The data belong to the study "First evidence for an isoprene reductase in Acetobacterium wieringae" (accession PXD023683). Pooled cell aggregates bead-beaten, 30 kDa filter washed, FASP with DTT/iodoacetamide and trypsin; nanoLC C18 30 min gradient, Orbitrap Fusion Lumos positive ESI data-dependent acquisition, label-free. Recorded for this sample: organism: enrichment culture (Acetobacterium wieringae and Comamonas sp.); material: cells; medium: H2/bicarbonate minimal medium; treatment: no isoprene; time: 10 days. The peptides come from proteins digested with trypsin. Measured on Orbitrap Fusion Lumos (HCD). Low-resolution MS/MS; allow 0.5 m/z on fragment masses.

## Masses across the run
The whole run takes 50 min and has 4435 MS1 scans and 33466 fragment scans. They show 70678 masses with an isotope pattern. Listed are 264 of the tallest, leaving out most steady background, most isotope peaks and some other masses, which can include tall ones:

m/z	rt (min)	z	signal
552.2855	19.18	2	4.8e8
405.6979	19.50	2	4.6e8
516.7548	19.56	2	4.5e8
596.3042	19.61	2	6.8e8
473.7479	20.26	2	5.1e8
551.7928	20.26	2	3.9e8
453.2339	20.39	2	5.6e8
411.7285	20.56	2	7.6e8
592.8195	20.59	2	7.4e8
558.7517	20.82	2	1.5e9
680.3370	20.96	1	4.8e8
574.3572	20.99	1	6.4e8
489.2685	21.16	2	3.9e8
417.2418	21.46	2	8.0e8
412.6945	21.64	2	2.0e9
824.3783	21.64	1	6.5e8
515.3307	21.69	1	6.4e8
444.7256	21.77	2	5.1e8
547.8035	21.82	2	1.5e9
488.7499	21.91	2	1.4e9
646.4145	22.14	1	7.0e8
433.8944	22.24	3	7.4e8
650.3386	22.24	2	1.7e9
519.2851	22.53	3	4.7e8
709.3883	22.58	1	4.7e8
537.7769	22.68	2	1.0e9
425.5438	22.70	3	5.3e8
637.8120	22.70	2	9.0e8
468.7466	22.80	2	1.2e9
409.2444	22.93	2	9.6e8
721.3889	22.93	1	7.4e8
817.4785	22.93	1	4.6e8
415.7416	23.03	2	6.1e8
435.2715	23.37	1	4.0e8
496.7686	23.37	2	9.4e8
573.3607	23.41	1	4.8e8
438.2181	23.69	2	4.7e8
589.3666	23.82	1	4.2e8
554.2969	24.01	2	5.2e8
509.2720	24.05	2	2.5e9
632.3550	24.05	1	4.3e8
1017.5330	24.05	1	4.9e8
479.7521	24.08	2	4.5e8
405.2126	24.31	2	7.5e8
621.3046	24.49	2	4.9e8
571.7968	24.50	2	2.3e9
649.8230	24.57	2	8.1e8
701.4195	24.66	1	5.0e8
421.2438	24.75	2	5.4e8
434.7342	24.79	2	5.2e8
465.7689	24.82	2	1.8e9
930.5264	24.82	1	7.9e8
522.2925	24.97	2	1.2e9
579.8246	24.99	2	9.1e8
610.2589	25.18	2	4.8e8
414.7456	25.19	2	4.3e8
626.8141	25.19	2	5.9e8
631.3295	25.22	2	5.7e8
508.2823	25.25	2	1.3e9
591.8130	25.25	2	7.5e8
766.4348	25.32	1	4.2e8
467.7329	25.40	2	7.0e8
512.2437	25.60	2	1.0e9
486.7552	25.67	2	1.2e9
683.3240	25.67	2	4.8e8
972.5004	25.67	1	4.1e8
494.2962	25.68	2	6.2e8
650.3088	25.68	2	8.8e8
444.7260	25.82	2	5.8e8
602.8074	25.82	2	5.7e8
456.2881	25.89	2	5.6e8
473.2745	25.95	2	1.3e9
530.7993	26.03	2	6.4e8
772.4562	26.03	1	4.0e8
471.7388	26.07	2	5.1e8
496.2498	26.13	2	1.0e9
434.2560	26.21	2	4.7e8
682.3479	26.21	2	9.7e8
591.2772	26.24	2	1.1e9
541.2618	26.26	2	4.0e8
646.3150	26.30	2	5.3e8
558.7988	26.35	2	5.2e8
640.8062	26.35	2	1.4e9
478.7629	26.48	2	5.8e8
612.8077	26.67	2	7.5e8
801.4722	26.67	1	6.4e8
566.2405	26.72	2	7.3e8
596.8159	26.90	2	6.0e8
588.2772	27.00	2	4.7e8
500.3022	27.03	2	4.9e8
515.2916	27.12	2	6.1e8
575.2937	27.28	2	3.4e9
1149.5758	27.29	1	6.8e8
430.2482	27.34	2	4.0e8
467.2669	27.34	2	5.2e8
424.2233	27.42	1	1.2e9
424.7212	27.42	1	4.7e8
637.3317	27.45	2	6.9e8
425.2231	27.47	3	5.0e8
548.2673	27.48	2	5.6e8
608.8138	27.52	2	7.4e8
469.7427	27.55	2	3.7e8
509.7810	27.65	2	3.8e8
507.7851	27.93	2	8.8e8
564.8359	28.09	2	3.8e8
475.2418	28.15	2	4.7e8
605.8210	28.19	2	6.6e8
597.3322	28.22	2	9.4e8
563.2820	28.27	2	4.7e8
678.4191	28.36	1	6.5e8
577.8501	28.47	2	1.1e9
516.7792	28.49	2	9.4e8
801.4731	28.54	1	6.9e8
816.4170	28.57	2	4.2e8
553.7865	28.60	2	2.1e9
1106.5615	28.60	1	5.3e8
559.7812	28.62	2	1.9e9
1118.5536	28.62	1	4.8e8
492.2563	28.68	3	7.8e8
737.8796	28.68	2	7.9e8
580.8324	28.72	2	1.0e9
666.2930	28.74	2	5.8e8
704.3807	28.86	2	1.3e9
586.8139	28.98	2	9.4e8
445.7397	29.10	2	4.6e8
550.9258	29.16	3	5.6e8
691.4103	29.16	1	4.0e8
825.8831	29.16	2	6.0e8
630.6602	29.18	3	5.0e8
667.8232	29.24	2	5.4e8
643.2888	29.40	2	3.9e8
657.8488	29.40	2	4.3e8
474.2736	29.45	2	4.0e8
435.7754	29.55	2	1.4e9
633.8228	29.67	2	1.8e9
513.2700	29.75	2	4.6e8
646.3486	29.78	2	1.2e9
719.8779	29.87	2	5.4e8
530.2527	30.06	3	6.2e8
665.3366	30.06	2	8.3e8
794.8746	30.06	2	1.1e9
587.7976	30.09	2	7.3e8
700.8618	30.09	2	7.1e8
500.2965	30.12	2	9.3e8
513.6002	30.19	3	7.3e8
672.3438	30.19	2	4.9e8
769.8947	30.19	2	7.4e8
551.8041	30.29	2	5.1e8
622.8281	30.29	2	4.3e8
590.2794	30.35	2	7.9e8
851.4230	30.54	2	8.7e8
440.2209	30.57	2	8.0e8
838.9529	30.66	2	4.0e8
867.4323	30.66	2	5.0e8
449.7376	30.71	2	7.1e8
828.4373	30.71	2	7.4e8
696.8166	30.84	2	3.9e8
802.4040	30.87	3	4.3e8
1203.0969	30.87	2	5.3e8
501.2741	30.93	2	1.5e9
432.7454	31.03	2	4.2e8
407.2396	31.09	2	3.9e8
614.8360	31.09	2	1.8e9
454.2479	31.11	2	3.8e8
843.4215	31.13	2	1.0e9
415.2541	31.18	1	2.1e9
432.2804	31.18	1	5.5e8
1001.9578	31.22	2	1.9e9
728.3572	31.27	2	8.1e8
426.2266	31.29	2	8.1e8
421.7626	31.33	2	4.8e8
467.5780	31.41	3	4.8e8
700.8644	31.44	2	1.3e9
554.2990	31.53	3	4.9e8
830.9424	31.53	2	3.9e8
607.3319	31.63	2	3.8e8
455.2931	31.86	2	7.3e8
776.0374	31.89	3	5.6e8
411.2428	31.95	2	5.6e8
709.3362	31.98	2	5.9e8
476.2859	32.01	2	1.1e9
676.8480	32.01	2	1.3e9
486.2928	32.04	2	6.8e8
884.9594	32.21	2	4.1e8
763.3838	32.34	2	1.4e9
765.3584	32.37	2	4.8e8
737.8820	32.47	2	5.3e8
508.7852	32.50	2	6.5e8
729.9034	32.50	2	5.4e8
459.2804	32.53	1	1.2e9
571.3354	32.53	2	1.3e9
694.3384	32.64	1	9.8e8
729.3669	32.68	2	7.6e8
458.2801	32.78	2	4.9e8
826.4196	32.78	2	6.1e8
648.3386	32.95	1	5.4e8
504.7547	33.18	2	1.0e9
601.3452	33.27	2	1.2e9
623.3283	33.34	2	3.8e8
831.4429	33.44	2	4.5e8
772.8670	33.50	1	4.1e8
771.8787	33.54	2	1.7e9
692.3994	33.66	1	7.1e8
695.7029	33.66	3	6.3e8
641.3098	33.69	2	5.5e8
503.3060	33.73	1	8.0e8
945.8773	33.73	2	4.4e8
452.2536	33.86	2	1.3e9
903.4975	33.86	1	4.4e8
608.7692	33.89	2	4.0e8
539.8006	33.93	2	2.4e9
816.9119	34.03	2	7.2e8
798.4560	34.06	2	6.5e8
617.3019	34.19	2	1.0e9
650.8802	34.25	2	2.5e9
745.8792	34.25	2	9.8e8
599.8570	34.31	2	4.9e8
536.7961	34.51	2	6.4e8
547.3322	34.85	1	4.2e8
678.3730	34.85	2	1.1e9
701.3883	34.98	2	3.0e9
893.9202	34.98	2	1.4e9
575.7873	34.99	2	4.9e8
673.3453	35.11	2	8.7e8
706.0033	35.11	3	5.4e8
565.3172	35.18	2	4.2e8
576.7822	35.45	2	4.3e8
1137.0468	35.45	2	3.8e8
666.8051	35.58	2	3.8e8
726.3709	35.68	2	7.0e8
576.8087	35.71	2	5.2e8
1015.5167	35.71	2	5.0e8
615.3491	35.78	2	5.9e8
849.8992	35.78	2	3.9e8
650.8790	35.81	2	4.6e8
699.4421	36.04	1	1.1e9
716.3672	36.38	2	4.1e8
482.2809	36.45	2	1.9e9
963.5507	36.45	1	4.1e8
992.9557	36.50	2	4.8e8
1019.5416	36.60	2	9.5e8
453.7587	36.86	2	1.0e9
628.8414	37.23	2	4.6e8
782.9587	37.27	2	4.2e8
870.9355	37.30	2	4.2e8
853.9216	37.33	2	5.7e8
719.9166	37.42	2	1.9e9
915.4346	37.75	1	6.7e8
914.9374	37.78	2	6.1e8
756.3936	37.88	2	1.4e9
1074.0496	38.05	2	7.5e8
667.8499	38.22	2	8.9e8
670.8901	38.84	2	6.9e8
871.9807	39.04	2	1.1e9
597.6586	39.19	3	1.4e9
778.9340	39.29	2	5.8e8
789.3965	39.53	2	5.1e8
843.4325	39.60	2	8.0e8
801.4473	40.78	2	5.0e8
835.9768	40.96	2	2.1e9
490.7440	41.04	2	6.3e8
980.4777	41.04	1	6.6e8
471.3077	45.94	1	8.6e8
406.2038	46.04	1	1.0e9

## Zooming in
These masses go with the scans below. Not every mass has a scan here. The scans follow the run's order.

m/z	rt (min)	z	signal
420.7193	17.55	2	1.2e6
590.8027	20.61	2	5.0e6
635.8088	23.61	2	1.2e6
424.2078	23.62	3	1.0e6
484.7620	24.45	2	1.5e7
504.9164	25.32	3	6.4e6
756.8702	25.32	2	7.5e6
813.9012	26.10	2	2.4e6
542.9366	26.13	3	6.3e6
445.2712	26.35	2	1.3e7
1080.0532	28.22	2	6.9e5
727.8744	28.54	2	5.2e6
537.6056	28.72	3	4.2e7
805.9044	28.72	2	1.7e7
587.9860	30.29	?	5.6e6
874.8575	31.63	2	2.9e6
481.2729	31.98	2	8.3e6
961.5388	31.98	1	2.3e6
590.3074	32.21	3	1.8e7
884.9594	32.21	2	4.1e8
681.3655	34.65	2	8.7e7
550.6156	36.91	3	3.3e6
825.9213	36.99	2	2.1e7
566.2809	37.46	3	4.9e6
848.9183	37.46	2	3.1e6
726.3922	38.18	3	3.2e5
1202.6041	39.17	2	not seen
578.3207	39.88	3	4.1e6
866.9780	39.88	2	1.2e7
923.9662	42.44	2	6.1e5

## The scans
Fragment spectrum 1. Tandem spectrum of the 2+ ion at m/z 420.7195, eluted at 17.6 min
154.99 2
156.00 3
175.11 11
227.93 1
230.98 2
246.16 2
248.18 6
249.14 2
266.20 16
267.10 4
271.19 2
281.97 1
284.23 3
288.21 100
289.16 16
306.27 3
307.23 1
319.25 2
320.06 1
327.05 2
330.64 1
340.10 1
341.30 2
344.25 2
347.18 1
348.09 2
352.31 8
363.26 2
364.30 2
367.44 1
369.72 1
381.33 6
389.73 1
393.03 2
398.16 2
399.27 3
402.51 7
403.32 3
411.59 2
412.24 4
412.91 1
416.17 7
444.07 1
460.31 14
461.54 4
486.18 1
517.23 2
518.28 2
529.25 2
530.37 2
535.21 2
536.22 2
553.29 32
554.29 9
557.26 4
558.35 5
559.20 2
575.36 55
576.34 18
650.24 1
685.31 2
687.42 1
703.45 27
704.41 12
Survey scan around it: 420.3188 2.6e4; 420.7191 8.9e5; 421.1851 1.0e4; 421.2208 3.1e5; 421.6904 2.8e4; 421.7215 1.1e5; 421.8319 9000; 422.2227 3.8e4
What each peak is:
- y1, 175.11
- b2-18, 248.18
- b2, 266.20
- y2-17, 271.19
- y2, 288.21
- y6^2, 352.31
- b3-18, 363.26
- b3-17, 364.30
- b3, 381.33
- y3, 403.32
- y4, 460.31
- b5, 553.29
- b5 13C, 554.29
- y5-18, 557.26
- y5-17, 558.35
- y5-17 13C, 559.20
- y5, 575.36
- y5 13C, 576.34
- y6, 703.45
- y6 13C, 704.41
Candidate sequences:
1. HKN(+0.98)GDIR | near certain

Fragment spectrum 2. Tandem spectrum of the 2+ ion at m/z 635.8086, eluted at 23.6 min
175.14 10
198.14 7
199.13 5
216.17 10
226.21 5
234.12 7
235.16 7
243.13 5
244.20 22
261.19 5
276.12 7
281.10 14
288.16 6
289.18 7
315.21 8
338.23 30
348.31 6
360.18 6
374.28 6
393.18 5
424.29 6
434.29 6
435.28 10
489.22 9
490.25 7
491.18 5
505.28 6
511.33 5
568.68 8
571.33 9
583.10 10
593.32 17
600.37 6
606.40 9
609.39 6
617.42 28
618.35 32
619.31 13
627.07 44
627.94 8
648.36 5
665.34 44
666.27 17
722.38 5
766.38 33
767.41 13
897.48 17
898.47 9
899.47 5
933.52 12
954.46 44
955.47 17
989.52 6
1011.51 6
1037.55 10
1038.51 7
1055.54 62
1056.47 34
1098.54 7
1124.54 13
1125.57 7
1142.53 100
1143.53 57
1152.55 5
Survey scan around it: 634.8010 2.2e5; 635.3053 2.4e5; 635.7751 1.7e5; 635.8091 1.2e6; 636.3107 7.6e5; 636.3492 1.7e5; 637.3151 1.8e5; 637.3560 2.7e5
What each peak is:
- y1, 175.14
- b2-18, 198.14
- b2, 216.17
- a3, 289.18
- y2, 338.23
- b4, 374.28
- b5, 505.28
- b6, 606.40
- parent-18^2, 627.07
- y5-17, 648.36
- y5, 665.34
- y5 13C, 666.27
- y6, 766.38
- y6 13C, 767.41
- y7, 897.48
- y7 13C, 898.47
- b9, 933.52
- y8, 954.46
- y8 13C, 955.47
- y9-18, 1037.55
- y9, 1055.54
- y9 13C, 1056.47
- y10-18, 1124.54
- y10, 1142.53
- y10 13C, 1143.53
Candidate sequences:
1. KSTGMTPTEYR | near certain

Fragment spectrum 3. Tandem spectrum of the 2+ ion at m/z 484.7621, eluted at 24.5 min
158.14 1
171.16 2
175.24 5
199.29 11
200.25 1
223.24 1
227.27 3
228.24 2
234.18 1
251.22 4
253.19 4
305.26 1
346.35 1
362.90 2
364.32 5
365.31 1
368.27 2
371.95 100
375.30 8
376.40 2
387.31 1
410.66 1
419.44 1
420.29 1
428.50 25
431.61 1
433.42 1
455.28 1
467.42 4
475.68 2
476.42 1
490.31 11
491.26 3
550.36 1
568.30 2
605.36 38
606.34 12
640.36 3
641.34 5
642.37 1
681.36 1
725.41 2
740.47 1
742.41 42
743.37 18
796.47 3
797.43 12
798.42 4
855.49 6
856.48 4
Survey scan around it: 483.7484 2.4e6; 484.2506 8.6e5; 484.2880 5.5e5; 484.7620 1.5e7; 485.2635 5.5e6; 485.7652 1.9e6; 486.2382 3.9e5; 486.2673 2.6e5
What each peak is:
- y1, 175.24
- a2, 199.29
- b2, 227.27
- b3, 364.32
- b3 13C, 365.31
- y6^2, 371.95
- y3, 375.30
- y3 13C, 376.40
- y7^2, 428.50
- y4, 490.31
- y4 13C, 491.26
- y5, 605.36
- y5 13C, 606.34
- y6, 742.41
- y6 13C, 743.37
- y7, 855.49
- y7 13C, 856.48
Candidate sequences:
1. ILHDDSLR | near certain

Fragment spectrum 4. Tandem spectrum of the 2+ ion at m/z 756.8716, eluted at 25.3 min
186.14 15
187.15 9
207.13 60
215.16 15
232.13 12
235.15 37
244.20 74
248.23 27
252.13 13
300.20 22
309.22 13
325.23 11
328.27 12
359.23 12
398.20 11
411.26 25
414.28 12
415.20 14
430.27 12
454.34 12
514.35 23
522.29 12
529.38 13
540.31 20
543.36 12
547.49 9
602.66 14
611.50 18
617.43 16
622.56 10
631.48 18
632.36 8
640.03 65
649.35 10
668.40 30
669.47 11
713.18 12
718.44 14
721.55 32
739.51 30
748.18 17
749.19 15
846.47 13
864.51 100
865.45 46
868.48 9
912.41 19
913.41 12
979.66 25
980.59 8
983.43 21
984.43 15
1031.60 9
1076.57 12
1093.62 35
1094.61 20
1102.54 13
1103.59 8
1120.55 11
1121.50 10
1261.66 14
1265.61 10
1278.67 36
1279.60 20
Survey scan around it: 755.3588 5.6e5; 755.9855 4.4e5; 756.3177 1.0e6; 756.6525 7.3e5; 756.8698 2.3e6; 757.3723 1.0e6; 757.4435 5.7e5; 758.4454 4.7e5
What each peak is:
- a2, 207.13
- b2, 235.15
- y2, 248.23
- y3, 411.26
- y4-18, 522.29
- y4, 540.31
- y9^2, 547.49
- y10^2, 611.50
- y11^2, 640.03
- b6, 649.35
- y5, 668.40
- y5 13C, 669.47
- y12^2, 721.55
- parent-18^2, 748.18
- y7-18, 846.47
- y7, 864.51
- y7 13C, 865.45
- y8, 979.66
- y8 13C, 980.59
- y9-17, 1076.57
- y9, 1093.62
- y9 13C, 1094.61
- b10, 1102.54
- b10 13C, 1103.59
- y11-17, 1261.66
- b11, 1265.61
- y11, 1278.67
- y11 13C, 1279.60
Candidate sequences:
1. AYGQNDPVKEYTK | near certain

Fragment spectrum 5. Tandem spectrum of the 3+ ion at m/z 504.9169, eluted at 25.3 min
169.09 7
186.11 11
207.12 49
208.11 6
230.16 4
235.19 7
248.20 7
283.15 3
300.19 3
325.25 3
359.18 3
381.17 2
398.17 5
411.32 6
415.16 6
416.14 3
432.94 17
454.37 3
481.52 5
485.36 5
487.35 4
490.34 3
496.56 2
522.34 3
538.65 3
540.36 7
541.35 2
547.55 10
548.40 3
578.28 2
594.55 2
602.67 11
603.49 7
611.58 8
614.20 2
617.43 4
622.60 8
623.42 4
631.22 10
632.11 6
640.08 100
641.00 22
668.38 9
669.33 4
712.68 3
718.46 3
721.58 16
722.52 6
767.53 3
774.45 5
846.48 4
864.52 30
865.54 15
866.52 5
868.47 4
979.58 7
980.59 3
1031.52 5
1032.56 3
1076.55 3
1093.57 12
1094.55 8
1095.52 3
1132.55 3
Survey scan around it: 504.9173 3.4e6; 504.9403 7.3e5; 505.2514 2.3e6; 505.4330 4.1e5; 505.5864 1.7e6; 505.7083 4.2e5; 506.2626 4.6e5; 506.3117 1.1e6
Same neutral mass as scan 4, at another charge and at about the same time. The peaks in common include that scan's y4, y5, y7, y8, y9, y9^2, y11^2 and y12^2.
What each peak is:
- a2, 207.12
- y2-18, 230.16
- b2, 235.19
- y2, 248.20
- b6^2, 325.25
- y3, 411.32
- y7^2, 432.94
- b9^2, 487.35
- y8^2, 490.34
- y4-18, 522.34
- y4, 540.36
- y4 13C, 541.35
- y9^2, 547.55
- y10-18^2 or y10-17^2, 602.67
- y11^2, 640.08
- y5, 668.38
- y5 13C, 669.33
- y12^2, 721.58
- y6, 767.53
- y7-18, 846.48
- y7, 864.52
- y7 13C, 865.54
- y8, 979.58
- y8 13C, 980.59
- y9, 1093.57
- y9 13C, 1094.55
Candidate sequences:
1. AYGQNDPVKEYTK | near certain

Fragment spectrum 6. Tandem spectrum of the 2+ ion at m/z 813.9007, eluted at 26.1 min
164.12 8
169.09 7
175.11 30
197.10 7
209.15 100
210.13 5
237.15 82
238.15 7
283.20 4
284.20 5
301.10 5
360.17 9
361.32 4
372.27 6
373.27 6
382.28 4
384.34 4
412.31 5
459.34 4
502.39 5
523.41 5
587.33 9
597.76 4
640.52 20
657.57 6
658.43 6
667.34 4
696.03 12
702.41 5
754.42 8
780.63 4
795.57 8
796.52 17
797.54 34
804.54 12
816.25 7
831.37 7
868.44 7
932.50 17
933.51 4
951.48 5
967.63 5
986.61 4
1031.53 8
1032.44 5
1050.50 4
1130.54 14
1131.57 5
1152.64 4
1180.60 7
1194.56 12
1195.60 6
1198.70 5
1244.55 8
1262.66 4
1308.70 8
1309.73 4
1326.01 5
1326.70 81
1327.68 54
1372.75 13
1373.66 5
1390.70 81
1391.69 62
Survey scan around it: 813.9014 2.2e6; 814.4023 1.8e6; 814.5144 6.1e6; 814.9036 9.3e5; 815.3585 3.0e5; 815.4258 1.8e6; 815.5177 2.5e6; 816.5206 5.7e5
What each peak is:
- a2, 209.15
- b2, 237.15
- y2, 284.20
- y5, 587.33
- y10^2, 597.76
- a6, 667.34
- y12^2, 696.03
- y6, 702.41
- b7, 796.52
- y7, 831.37
- y8, 932.50
- y8 13C, 933.51
- y9, 1031.53
- y9 13C, 1032.44
- y10, 1194.56
- y10 13C, 1195.60
- y12-18, 1372.75
- y12, 1390.70
- y12 13C, 1391.69
Candidate sequences:
1. HVPVYVTEDM(+15.99)VGHK | near certain

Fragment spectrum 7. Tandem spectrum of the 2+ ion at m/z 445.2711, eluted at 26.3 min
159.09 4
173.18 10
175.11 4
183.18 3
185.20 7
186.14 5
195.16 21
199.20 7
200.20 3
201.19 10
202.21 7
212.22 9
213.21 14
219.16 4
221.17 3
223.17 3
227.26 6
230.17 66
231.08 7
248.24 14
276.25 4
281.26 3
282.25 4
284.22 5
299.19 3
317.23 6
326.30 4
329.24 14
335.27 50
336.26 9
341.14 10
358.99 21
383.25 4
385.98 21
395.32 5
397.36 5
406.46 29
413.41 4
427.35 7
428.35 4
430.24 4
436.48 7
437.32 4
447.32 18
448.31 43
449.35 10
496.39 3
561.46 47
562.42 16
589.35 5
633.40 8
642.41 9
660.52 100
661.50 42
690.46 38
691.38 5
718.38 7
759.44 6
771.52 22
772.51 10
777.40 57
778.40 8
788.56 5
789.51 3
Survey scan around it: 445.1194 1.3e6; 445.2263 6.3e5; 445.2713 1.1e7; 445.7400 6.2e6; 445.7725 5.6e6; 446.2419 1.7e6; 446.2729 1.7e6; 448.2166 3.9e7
What each peak is:
- b2-18, 212.22
- b2-17, 213.21
- b2, 230.17
- y2, 248.24
- y5^2, 281.26
- y3-18, 317.23
- b3, 329.24
- y3, 335.27
- y7-18^2, 385.98
- y4-18, 430.24
- y4, 448.31
- y4 13C, 449.35
- y5, 561.46
- y5 13C, 562.42
- b6, 642.41
- y6, 660.52
- y6 13C, 661.50
- y7-17, 771.52
- y7-17 13C, 772.51
- y7, 788.56
- y7 13C, 789.51
Candidate sequences:
1. TQVIISTK | near certain

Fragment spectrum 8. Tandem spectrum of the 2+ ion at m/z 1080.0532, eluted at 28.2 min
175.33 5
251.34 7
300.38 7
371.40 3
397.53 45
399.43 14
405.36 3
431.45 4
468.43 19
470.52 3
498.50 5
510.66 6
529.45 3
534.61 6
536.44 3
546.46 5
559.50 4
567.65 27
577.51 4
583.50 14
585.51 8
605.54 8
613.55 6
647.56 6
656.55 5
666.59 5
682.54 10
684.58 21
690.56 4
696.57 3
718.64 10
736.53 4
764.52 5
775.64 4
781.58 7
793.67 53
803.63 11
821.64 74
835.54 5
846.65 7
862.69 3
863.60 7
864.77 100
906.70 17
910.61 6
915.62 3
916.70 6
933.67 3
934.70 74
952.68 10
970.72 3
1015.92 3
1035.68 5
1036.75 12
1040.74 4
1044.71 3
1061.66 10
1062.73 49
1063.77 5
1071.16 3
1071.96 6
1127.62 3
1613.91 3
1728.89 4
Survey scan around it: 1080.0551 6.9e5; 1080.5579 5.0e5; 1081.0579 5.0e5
What each peak is: no ion series assigned
Candidate sequences: no peptide assigned

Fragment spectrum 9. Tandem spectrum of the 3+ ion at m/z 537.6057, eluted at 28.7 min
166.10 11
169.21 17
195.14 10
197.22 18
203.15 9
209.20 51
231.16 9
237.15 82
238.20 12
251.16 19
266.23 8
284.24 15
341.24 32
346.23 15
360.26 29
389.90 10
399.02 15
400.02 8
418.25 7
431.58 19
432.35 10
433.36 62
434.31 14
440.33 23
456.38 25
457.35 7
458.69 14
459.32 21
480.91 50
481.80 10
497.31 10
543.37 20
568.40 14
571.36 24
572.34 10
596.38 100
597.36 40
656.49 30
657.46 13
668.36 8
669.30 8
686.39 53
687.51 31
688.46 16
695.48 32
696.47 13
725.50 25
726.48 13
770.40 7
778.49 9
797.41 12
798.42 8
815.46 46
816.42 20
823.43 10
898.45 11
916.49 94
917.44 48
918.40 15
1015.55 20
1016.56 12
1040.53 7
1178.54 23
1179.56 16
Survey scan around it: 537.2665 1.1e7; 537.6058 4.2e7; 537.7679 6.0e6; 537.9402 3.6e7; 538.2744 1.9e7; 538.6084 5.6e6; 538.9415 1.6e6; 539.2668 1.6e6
Compared with scan 6, this peptide measures about 15.99 Da lighter. The peaks in common include scan 6's b2 and y2. Moved by the same mass: that scan's y5 to 571.36, y6 to 686.39, y7 to 815.46, y8 to 916.49, y9 to 1015.55.
What each peak is:
- a2, 209.20
- b2, 237.15
- y2-18, 266.23
- y2, 284.24
- y3, 341.24
- b7-18^2, 389.90
- b7^2, 399.02
- b4, 433.36
- b4 13C, 434.31
- y4, 440.33
- y8^2, 458.69
- a5, 568.40
- y5, 571.36
- y5 13C, 572.34
- b5, 596.38
- b5 13C, 597.36
- y6-18, 668.36
- y6, 686.39
- y6 13C, 687.51
- b6, 695.48
- b6 13C, 696.47
- b7-18, 778.49
- y7-18, 797.41
- y7, 815.46
- y7 13C, 816.42
- y8-18, 898.45
- y8, 916.49
- y8 13C, 917.44
- y9, 1015.55
- y9 13C, 1016.56
- b9, 1040.53
- y10, 1178.54
- y10 13C, 1179.56
Candidate sequences:
1. HVPVYVTEDMVGHK | near certain

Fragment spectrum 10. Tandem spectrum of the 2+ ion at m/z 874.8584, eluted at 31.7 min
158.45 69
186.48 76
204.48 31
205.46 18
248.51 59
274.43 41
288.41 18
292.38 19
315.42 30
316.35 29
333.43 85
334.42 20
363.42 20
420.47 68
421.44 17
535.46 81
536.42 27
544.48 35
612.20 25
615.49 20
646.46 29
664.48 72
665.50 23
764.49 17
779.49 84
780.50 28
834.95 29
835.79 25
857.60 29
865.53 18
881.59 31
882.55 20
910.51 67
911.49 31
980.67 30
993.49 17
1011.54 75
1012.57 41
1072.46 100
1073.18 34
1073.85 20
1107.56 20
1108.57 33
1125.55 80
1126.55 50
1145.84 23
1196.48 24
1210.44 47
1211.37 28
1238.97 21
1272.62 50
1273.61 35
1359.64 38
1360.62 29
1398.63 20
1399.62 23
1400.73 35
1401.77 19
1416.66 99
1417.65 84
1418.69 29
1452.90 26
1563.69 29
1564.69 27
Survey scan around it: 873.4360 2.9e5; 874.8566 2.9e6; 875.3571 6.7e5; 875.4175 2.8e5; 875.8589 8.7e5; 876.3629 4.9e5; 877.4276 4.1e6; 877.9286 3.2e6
What each peak is:
- a2, 158.45
- b2, 186.48
- y2, 248.51
- b3-18, 315.42
- b3, 333.43
- y3, 363.42
- y4, 420.47
- y4 13C, 421.44
- y5, 535.46
- y5 13C, 536.42
- y6-18, 646.46
- y6, 664.48
- y6 13C, 665.50
- y7, 779.49
- y7 13C, 780.50
- y8, 910.51
- y8 13C, 911.49
- y9-18, 993.49
- y9, 1011.54
- y9 13C, 1012.57
- y10-18, 1107.56
- y10, 1125.55
- y10 13C, 1126.55
- y11, 1272.62
- y11 13C, 1273.61
- y12, 1359.64
- y12 13C, 1360.62
- y13-18, 1398.63
- y13-17, 1399.62
- y13, 1416.66
- y13 13C, 1417.65
- y14, 1563.69
- y14 13C, 1564.69
Candidate sequences:
1. NAFGSFNTMDEN(+0.98)GDTK | very likely

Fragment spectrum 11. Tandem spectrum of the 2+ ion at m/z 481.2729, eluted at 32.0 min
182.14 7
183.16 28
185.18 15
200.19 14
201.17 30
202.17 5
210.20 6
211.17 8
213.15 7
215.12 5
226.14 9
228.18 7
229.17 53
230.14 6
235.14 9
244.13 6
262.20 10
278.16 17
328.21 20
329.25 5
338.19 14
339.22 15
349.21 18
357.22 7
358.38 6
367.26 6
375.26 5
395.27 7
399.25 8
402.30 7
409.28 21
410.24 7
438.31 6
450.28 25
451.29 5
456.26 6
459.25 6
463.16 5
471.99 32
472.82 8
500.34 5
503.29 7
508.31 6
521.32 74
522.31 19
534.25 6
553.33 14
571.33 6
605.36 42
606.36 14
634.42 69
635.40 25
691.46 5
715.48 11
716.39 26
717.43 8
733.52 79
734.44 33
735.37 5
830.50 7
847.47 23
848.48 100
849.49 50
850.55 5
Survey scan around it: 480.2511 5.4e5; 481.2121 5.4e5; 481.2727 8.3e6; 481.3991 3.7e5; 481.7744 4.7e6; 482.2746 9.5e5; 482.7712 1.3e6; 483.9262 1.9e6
What each peak is:
- a2, 201.17
- b2-18, 211.17
- b2, 229.17
- y2, 278.16
- b3, 328.21
- y3, 349.21
- y7^2, 367.26
- y4, 450.28
- y4 13C, 451.29
- parent-18^2, 471.99
- y5-18, 503.29
- y5, 521.32
- y5 13C, 522.31
- y6, 634.42
- y6 13C, 635.40
- y7-18, 715.48
- y7-17, 716.39
- y7-17 13C, 717.43
- y7, 733.52
- y7 13C, 734.44
- y8-18, 830.50
- y8, 848.48
- y8 13C, 849.49
Candidate sequences:
1. IDVIATAMK | near certain

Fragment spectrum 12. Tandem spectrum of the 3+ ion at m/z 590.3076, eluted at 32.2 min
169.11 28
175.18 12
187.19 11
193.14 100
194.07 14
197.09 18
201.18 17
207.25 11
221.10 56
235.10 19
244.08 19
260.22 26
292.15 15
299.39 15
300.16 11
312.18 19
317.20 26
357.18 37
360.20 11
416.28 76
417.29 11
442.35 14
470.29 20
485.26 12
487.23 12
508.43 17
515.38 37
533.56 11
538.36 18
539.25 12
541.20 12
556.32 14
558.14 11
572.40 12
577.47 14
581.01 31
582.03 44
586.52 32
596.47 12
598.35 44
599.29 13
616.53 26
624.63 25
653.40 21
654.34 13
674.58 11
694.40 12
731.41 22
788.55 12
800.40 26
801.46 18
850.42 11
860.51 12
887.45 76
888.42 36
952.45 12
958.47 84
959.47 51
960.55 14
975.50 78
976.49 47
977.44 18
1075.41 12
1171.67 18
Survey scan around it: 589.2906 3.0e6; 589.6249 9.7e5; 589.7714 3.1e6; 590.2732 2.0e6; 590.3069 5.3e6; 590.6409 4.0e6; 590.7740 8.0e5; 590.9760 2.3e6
What each peak is:
- y1, 175.18
- a2, 201.18
- y3, 317.20
- b4, 357.18
- y4, 416.28
- y4 13C, 417.29
- b5, 470.29
- y5, 515.38
- b11^2 or y11-18^2, 577.47
- y11^2, 586.52
- b6, 598.35
- b6 13C, 599.29
- y6, 616.53
- y7, 731.41
- y8, 860.51
- y9, 975.50
- y9 13C, 976.49
- y11, 1171.67
Candidate sequences:
1. IDAGLQPVDEDTVVAAR | near certain

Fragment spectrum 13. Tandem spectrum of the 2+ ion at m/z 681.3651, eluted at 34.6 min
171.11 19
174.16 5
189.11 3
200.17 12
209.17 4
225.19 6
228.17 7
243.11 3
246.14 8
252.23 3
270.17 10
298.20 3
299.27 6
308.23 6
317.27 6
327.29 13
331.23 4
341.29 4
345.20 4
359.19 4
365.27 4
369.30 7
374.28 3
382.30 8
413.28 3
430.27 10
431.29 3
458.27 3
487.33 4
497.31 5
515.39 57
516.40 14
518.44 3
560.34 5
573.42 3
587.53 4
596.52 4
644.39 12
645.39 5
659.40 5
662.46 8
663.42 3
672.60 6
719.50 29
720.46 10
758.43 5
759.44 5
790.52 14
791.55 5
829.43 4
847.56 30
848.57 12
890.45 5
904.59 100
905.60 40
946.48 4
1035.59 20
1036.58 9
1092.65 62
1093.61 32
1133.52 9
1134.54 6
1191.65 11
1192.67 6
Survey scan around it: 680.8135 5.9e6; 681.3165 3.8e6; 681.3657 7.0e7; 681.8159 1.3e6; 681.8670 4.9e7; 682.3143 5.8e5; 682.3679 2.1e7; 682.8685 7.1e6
What each peak is:
- b2, 171.11
- y2-18, 228.17
- y2, 246.14
- b3-18, 252.23
- b3, 270.17
- y3, 317.27
- b4, 327.29
- a5, 430.27
- b5, 458.27
- a6, 487.33
- y5, 515.39
- y5 13C, 516.40
- y11^2, 518.44
- y13^2, 596.52
- y6, 662.46
- y6 13C, 663.42
- y7, 719.50
- y7 13C, 720.46
- y8, 790.52
- y8 13C, 791.55
- y9, 847.56
- y9 13C, 848.57
- y10, 904.59
- y10 13C, 905.60
- y11, 1035.59
- y11 13C, 1036.58
- y12, 1092.65
- y12 13C, 1093.61
- y13, 1191.65
- y13 13C, 1192.67
Candidate sequences:
1. GIVGMGGAGFPTAVK | near certain

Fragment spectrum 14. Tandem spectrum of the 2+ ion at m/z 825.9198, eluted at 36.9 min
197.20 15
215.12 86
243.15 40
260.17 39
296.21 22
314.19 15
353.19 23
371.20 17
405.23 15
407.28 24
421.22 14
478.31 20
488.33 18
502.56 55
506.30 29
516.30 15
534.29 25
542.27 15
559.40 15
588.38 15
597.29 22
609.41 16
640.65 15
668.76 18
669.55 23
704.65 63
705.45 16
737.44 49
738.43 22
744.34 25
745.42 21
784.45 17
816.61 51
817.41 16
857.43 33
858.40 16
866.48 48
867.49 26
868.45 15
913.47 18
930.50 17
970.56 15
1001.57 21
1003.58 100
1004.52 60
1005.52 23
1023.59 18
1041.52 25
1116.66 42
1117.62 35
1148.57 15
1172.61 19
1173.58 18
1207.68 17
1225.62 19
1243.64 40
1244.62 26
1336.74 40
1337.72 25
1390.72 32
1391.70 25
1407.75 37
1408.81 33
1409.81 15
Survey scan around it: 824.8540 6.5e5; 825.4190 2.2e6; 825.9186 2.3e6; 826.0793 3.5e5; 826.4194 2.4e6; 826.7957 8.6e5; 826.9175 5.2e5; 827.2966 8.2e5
What each peak is:
- a2, 215.12
- b2, 243.15
- y2, 260.17
- b3-18, 296.21
- b3, 314.19
- b4-18, 353.19
- b4, 371.20
- y3, 407.28
- y4, 478.31
- y9^2, 502.56
- a5, 506.30
- b5-18, 516.30
- b5, 534.29
- y5, 609.41
- y11^2, 640.65
- y13^2, 704.65
- y7, 737.44
- y7 13C, 738.43
- b7, 784.45
- parent-18^2, 816.61
- y8, 866.48
- y8 13C, 867.49
- b8, 913.47
- b9, 970.56
- y9, 1003.58
- y9 13C, 1004.52
- b10-18, 1023.59
- b10, 1041.52
- y10, 1116.66
- y10 13C, 1117.62
- b11, 1172.61
- b12-18, 1225.62
- b12, 1243.64
- b12 13C, 1244.62
- y12, 1336.74
- y12 13C, 1337.72
- b13, 1390.72
- b13 13C, 1391.70
- y13, 1407.75
- y13 13C, 1408.81
Candidate sequences:
1. EIAGYIHEGAMAFLK isolated at M+1 | near certain

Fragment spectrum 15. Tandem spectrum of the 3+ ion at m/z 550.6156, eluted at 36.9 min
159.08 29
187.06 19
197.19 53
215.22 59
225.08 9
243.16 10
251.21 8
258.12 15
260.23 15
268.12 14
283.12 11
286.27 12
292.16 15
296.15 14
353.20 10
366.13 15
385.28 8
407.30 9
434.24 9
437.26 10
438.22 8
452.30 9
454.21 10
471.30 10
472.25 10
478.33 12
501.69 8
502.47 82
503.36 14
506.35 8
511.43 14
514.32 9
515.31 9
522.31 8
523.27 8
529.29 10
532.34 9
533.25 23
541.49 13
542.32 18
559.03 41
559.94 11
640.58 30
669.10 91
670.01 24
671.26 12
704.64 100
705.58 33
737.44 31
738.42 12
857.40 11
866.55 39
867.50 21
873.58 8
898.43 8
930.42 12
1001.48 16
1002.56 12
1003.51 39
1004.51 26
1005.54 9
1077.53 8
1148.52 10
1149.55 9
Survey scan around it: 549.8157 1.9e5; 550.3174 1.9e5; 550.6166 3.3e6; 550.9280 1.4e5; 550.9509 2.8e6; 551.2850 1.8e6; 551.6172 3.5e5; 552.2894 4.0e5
What each peak is:
- a2, 215.22
- b2-18, 225.08
- b2, 243.16
- y2, 260.23
- a3, 286.27
- b3-18, 296.15
- b4-18, 353.20
- y3, 407.30
- y4, 478.33
- y9^2, 502.47
- y10^2, 559.03
- y11^2, 640.58
- y12^2, 669.10
- y13^2, 704.64
- y7, 737.44
- y7 13C, 738.42
- y8, 866.55
- y8 13C, 867.50
- y9, 1003.51
- y9 13C, 1004.51
Candidate sequences:
1. EIAGYIHEGAMAFLK | near certain

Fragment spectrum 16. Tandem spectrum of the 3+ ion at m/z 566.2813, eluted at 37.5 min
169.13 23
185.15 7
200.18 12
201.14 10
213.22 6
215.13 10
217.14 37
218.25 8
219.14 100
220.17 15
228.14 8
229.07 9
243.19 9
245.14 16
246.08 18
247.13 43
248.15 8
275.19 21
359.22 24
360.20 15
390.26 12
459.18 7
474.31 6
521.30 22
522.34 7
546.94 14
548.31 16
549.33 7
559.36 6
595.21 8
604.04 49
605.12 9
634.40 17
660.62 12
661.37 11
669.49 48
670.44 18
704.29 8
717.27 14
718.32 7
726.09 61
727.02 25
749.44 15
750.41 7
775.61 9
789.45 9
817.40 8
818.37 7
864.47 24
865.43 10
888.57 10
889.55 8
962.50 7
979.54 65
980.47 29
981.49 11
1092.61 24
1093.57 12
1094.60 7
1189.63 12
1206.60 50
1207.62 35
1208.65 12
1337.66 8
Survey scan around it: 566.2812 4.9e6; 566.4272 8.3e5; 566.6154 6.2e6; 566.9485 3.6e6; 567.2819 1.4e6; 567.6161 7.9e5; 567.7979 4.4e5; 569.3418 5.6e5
What each peak is:
- a2, 219.14
- b2-18, 229.07
- b2, 247.13
- y2, 275.19
- y3, 390.26
- y4, 521.30
- y4 13C, 522.34
- y9^2, 546.94
- y10^2, 604.04
- y5, 634.40
- y11^2, 669.49
- y12^2, 726.09
- y6, 749.44
- y6 13C, 750.41
- y13^2, 775.61
- y7, 864.47
- y7 13C, 865.43
- y8-17, 962.50
- y8, 979.54
- y8 13C, 980.47
- y9, 1092.61
- y9 13C, 1093.57
- y10-17, 1189.63
- y10, 1206.60
- y10 13C, 1207.62
- y11, 1337.66
Candidate sequences:
1. FVLMNLDDDIMDKK | near certain

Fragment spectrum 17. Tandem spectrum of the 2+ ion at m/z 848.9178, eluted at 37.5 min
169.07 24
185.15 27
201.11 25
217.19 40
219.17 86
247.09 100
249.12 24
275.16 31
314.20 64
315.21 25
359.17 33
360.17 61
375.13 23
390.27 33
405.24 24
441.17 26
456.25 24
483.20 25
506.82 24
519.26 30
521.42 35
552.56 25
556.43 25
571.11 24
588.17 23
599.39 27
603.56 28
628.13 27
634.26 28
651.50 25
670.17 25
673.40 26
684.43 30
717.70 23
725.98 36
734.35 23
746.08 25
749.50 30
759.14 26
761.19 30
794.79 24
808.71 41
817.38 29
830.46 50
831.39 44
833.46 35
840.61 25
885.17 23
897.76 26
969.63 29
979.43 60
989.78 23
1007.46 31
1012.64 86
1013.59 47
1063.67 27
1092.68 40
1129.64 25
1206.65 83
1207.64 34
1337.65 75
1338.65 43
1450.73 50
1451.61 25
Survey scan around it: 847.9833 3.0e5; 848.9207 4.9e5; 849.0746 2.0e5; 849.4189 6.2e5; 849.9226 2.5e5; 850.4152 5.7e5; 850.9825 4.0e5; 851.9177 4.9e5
Same neutral mass as scan 16, at another charge and at about the same time. The peaks in common include scan 16's y4, y5, y6, y8, y9, y10, y11 and y12^2.
What each peak is:
- a2, 219.17
- b2, 247.09
- y2, 275.16
- b3, 360.17
- y3, 390.27
- y4, 521.42
- b5-17, 588.17
- y5, 634.26
- y12^2, 725.98
- y6, 749.50
- b7, 833.46
- y8, 979.43
- b9, 1063.67
- y9, 1092.68
- y10, 1206.65
- y10 13C, 1207.64
- y11, 1337.65
- y11 13C, 1338.65
- y12, 1450.73
- y12 13C, 1451.61
Candidate sequences:
1. FVLMNLDDDIMDKK | near certain

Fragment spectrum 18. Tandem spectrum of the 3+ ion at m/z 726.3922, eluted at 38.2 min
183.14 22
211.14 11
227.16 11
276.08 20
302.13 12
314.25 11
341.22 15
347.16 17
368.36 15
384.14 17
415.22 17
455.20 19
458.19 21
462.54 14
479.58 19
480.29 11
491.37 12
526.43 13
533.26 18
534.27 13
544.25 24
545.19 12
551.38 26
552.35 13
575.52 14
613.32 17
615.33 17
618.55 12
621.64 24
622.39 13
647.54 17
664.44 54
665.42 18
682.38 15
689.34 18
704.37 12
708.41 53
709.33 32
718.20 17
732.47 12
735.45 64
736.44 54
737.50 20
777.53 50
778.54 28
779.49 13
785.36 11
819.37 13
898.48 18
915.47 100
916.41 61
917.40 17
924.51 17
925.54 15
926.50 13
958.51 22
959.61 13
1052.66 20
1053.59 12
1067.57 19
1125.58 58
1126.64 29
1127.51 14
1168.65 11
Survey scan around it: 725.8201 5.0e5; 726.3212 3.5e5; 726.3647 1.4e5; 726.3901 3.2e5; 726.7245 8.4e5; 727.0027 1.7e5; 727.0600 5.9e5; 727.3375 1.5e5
What each peak is:
- b3^2, 183.14
- b2-17, 211.14
- y2 or b5^2, 276.08
- y3, 347.16
- b5, 551.38
- b5 13C, 552.35
- b10^2, 575.52
- b6, 664.44
- b6 13C, 665.42
- b7, 777.53
- b7 13C, 778.54
- y8, 915.47
- y8 13C, 916.41
- b8, 924.51
- b9, 1052.66
- b9 13C, 1053.59
- y10, 1125.58
- y10 13C, 1126.64
Candidate sequences:
1. NIHSVLIFQPLPDQIDAEK | near certain

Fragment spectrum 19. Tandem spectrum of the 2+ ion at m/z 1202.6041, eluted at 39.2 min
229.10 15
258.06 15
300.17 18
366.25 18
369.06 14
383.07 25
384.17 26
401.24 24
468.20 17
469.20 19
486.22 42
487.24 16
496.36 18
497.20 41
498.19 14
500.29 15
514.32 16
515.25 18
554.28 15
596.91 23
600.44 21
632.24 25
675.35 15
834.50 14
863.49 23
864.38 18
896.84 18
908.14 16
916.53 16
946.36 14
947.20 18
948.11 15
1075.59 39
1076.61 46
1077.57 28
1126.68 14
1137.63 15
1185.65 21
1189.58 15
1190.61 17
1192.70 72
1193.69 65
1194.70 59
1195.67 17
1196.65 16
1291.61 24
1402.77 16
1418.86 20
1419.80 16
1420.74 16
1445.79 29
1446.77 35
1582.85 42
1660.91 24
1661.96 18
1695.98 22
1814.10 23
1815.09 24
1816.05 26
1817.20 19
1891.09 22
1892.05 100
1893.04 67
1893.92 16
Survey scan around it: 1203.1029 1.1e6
What each peak is:
- a3, 229.10
- b5-18, 383.07
- b5-17, 384.17
- b5, 401.24
- a6, 486.22
- b6-18, 496.36
- b6-17, 497.20
- b6-17 13C, 498.19
- b6, 514.32
- y5-18, 600.44
- y6, 675.35
- y8, 863.49
- y17^2, 946.36
- y10, 1075.59
- y11, 1189.58
- y13, 1418.86
- y13 13C, 1419.80
- y17, 1891.09
Candidate sequences:
1. ANASGIPVLYQTNPDGMGLATWK | very likely

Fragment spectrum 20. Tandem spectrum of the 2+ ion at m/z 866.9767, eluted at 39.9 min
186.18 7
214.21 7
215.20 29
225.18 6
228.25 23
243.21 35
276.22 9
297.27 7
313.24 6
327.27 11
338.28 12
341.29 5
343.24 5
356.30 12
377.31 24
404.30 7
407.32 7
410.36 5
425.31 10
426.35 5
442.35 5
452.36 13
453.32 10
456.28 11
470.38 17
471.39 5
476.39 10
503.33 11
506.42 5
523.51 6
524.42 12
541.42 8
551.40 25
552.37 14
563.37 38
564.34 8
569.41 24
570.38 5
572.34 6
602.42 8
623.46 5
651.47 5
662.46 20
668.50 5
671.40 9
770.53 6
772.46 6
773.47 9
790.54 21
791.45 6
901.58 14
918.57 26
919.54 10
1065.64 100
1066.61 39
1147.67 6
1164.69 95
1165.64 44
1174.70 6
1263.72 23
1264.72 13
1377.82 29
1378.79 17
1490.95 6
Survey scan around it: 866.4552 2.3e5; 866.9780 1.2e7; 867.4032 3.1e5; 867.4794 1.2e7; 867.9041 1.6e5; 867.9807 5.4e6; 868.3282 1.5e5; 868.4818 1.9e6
What each peak is:
- a2, 215.20
- b2-18, 225.18
- b2, 243.21
- y2, 276.22
- b3-18, 338.28
- b3, 356.30
- y3, 377.31
- a4, 442.35
- b4-18, 452.36
- b4, 470.38
- b4 13C, 471.39
- y4, 476.39
- y9-18^2, 524.42
- a5, 541.42
- b5-18, 551.40
- y5, 563.37
- y5 13C, 564.34
- b5, 569.41
- b5 13C, 570.38
- y11-18^2, 623.46
- b6-17, 651.47
- y6, 662.46
- b6, 668.50
- y7-18, 772.46
- y7-17, 773.47
- y7, 790.54
- y7 13C, 791.45
- y8-17, 901.58
- y8, 918.57
- y8 13C, 919.54
- y9, 1065.64
- y9 13C, 1066.61
- y10-17, 1147.67
- y10, 1164.69
- y10 13C, 1165.64
- y11, 1263.72
- y11 13C, 1264.72
- y12, 1377.82
- y12 13C, 1378.79
- y13, 1490.95
Candidate sequences:
1. ELLNVVFQQVSVTEK | near certain

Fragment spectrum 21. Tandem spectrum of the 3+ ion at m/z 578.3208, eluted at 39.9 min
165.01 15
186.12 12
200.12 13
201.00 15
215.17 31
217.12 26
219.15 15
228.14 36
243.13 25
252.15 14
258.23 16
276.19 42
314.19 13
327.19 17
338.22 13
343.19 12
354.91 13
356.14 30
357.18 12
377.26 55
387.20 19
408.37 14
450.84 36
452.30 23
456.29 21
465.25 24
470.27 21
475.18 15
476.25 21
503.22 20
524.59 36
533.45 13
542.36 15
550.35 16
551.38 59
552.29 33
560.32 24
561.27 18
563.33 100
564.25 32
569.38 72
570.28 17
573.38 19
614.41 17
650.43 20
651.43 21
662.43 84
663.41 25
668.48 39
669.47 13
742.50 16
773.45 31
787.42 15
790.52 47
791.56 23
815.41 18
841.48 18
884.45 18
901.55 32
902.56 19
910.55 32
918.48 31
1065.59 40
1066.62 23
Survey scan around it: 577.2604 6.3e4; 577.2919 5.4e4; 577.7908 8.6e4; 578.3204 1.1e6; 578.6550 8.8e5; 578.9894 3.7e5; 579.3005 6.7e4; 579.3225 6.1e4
The same neutral mass as scan 20, at another charge and at about the same time. The peaks in common include scan 20's y2, y3, y4, y5, y6, y7, y8 and y9.
What each peak is:
- a2, 215.17
- b2, 243.13
- y2-18, 258.23
- y2, 276.19
- b3-18, 338.22
- y3, 377.26
- b7^2, 408.37
- b4-18, 452.30
- b4, 470.27
- y4, 476.25
- y9^2, 533.45
- b5-18, 551.38
- y5, 563.33
- y5 13C, 564.25
- b5, 569.38
- b5 13C, 570.28
- b6-18, 650.43
- b6-17, 651.43
- y6, 662.43
- y6 13C, 663.41
- b6, 668.48
- b6 13C, 669.47
- y7, 790.52
- y7 13C, 791.56
- b7, 815.41
- y8, 918.48
- y9, 1065.59
- y9 13C, 1066.62
Candidate sequences:
1. ELLNVVFQQVSVTEK | near certain

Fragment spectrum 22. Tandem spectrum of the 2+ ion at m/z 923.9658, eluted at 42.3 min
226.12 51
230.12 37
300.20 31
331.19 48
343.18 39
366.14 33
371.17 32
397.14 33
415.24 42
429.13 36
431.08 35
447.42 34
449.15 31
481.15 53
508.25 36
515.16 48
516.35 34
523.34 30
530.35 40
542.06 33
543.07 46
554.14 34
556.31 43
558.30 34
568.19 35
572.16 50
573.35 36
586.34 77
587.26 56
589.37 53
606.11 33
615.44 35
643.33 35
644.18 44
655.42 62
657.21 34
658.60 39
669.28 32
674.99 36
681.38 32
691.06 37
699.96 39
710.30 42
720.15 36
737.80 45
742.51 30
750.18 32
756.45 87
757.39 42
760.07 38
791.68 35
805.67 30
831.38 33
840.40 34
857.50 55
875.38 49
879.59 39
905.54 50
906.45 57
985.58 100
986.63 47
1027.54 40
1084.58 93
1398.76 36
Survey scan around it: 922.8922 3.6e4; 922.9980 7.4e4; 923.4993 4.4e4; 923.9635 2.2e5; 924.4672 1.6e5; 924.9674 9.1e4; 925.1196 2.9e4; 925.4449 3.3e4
What each peak is:
- b3, 300.20
- y4, 449.15
- b5, 530.35
- b6, 643.33
- b7, 756.45
- b7 13C, 757.39
- b15-17^2, 805.67
- b8, 857.50
- b9, 985.58
- b9 13C, 986.63
- b10, 1084.58
- b13, 1398.76
Candidate sequences:
1. KGNTELLTQVQDALDAM | near certain

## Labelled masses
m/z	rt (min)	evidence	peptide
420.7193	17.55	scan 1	HKN(+0.98)GDIR
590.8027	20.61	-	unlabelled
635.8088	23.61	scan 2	KSTGMTPTEYR
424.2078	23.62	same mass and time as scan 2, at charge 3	KSTGMTPTEYR
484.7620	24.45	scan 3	ILHDDSLR
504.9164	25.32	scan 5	AYGQNDPVKEYTK
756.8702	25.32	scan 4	AYGQNDPVKEYTK
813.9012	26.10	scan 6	HVPVYVTEDM(+15.99)VGHK
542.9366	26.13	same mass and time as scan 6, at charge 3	HVPVYVTEDM(+15.99)VGHK
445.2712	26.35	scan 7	TQVIISTK
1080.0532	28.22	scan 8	unlabelled
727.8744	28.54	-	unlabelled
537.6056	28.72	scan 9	HVPVYVTEDMVGHK
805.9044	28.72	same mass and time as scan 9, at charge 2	HVPVYVTEDMVGHK
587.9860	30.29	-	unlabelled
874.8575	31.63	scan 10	NAFGSFNTMDEN(+0.98)GDTK
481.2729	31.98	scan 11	IDVIATAMK
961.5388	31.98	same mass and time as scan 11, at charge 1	IDVIATAMK
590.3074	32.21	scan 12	IDAGLQPVDEDTVVAAR
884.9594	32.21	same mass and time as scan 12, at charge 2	IDAGLQPVDEDTVVAAR
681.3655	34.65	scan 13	GIVGMGGAGFPTAVK
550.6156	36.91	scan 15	EIAGYIHEGAMAFLK
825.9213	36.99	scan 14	EIAGYIHEGAMAFLK isolated at M+1
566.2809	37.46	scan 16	FVLMNLDDDIMDKK
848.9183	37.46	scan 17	FVLMNLDDDIMDKK
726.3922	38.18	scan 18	NIHSVLIFQPLPDQIDAEK
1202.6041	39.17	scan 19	ANASGIPVLYQTNPDGMGLATWK
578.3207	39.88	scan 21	ELLNVVFQQVSVTEK
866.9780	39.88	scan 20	ELLNVVFQQVSVTEK
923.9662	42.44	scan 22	KGNTELLTQVQDALDAM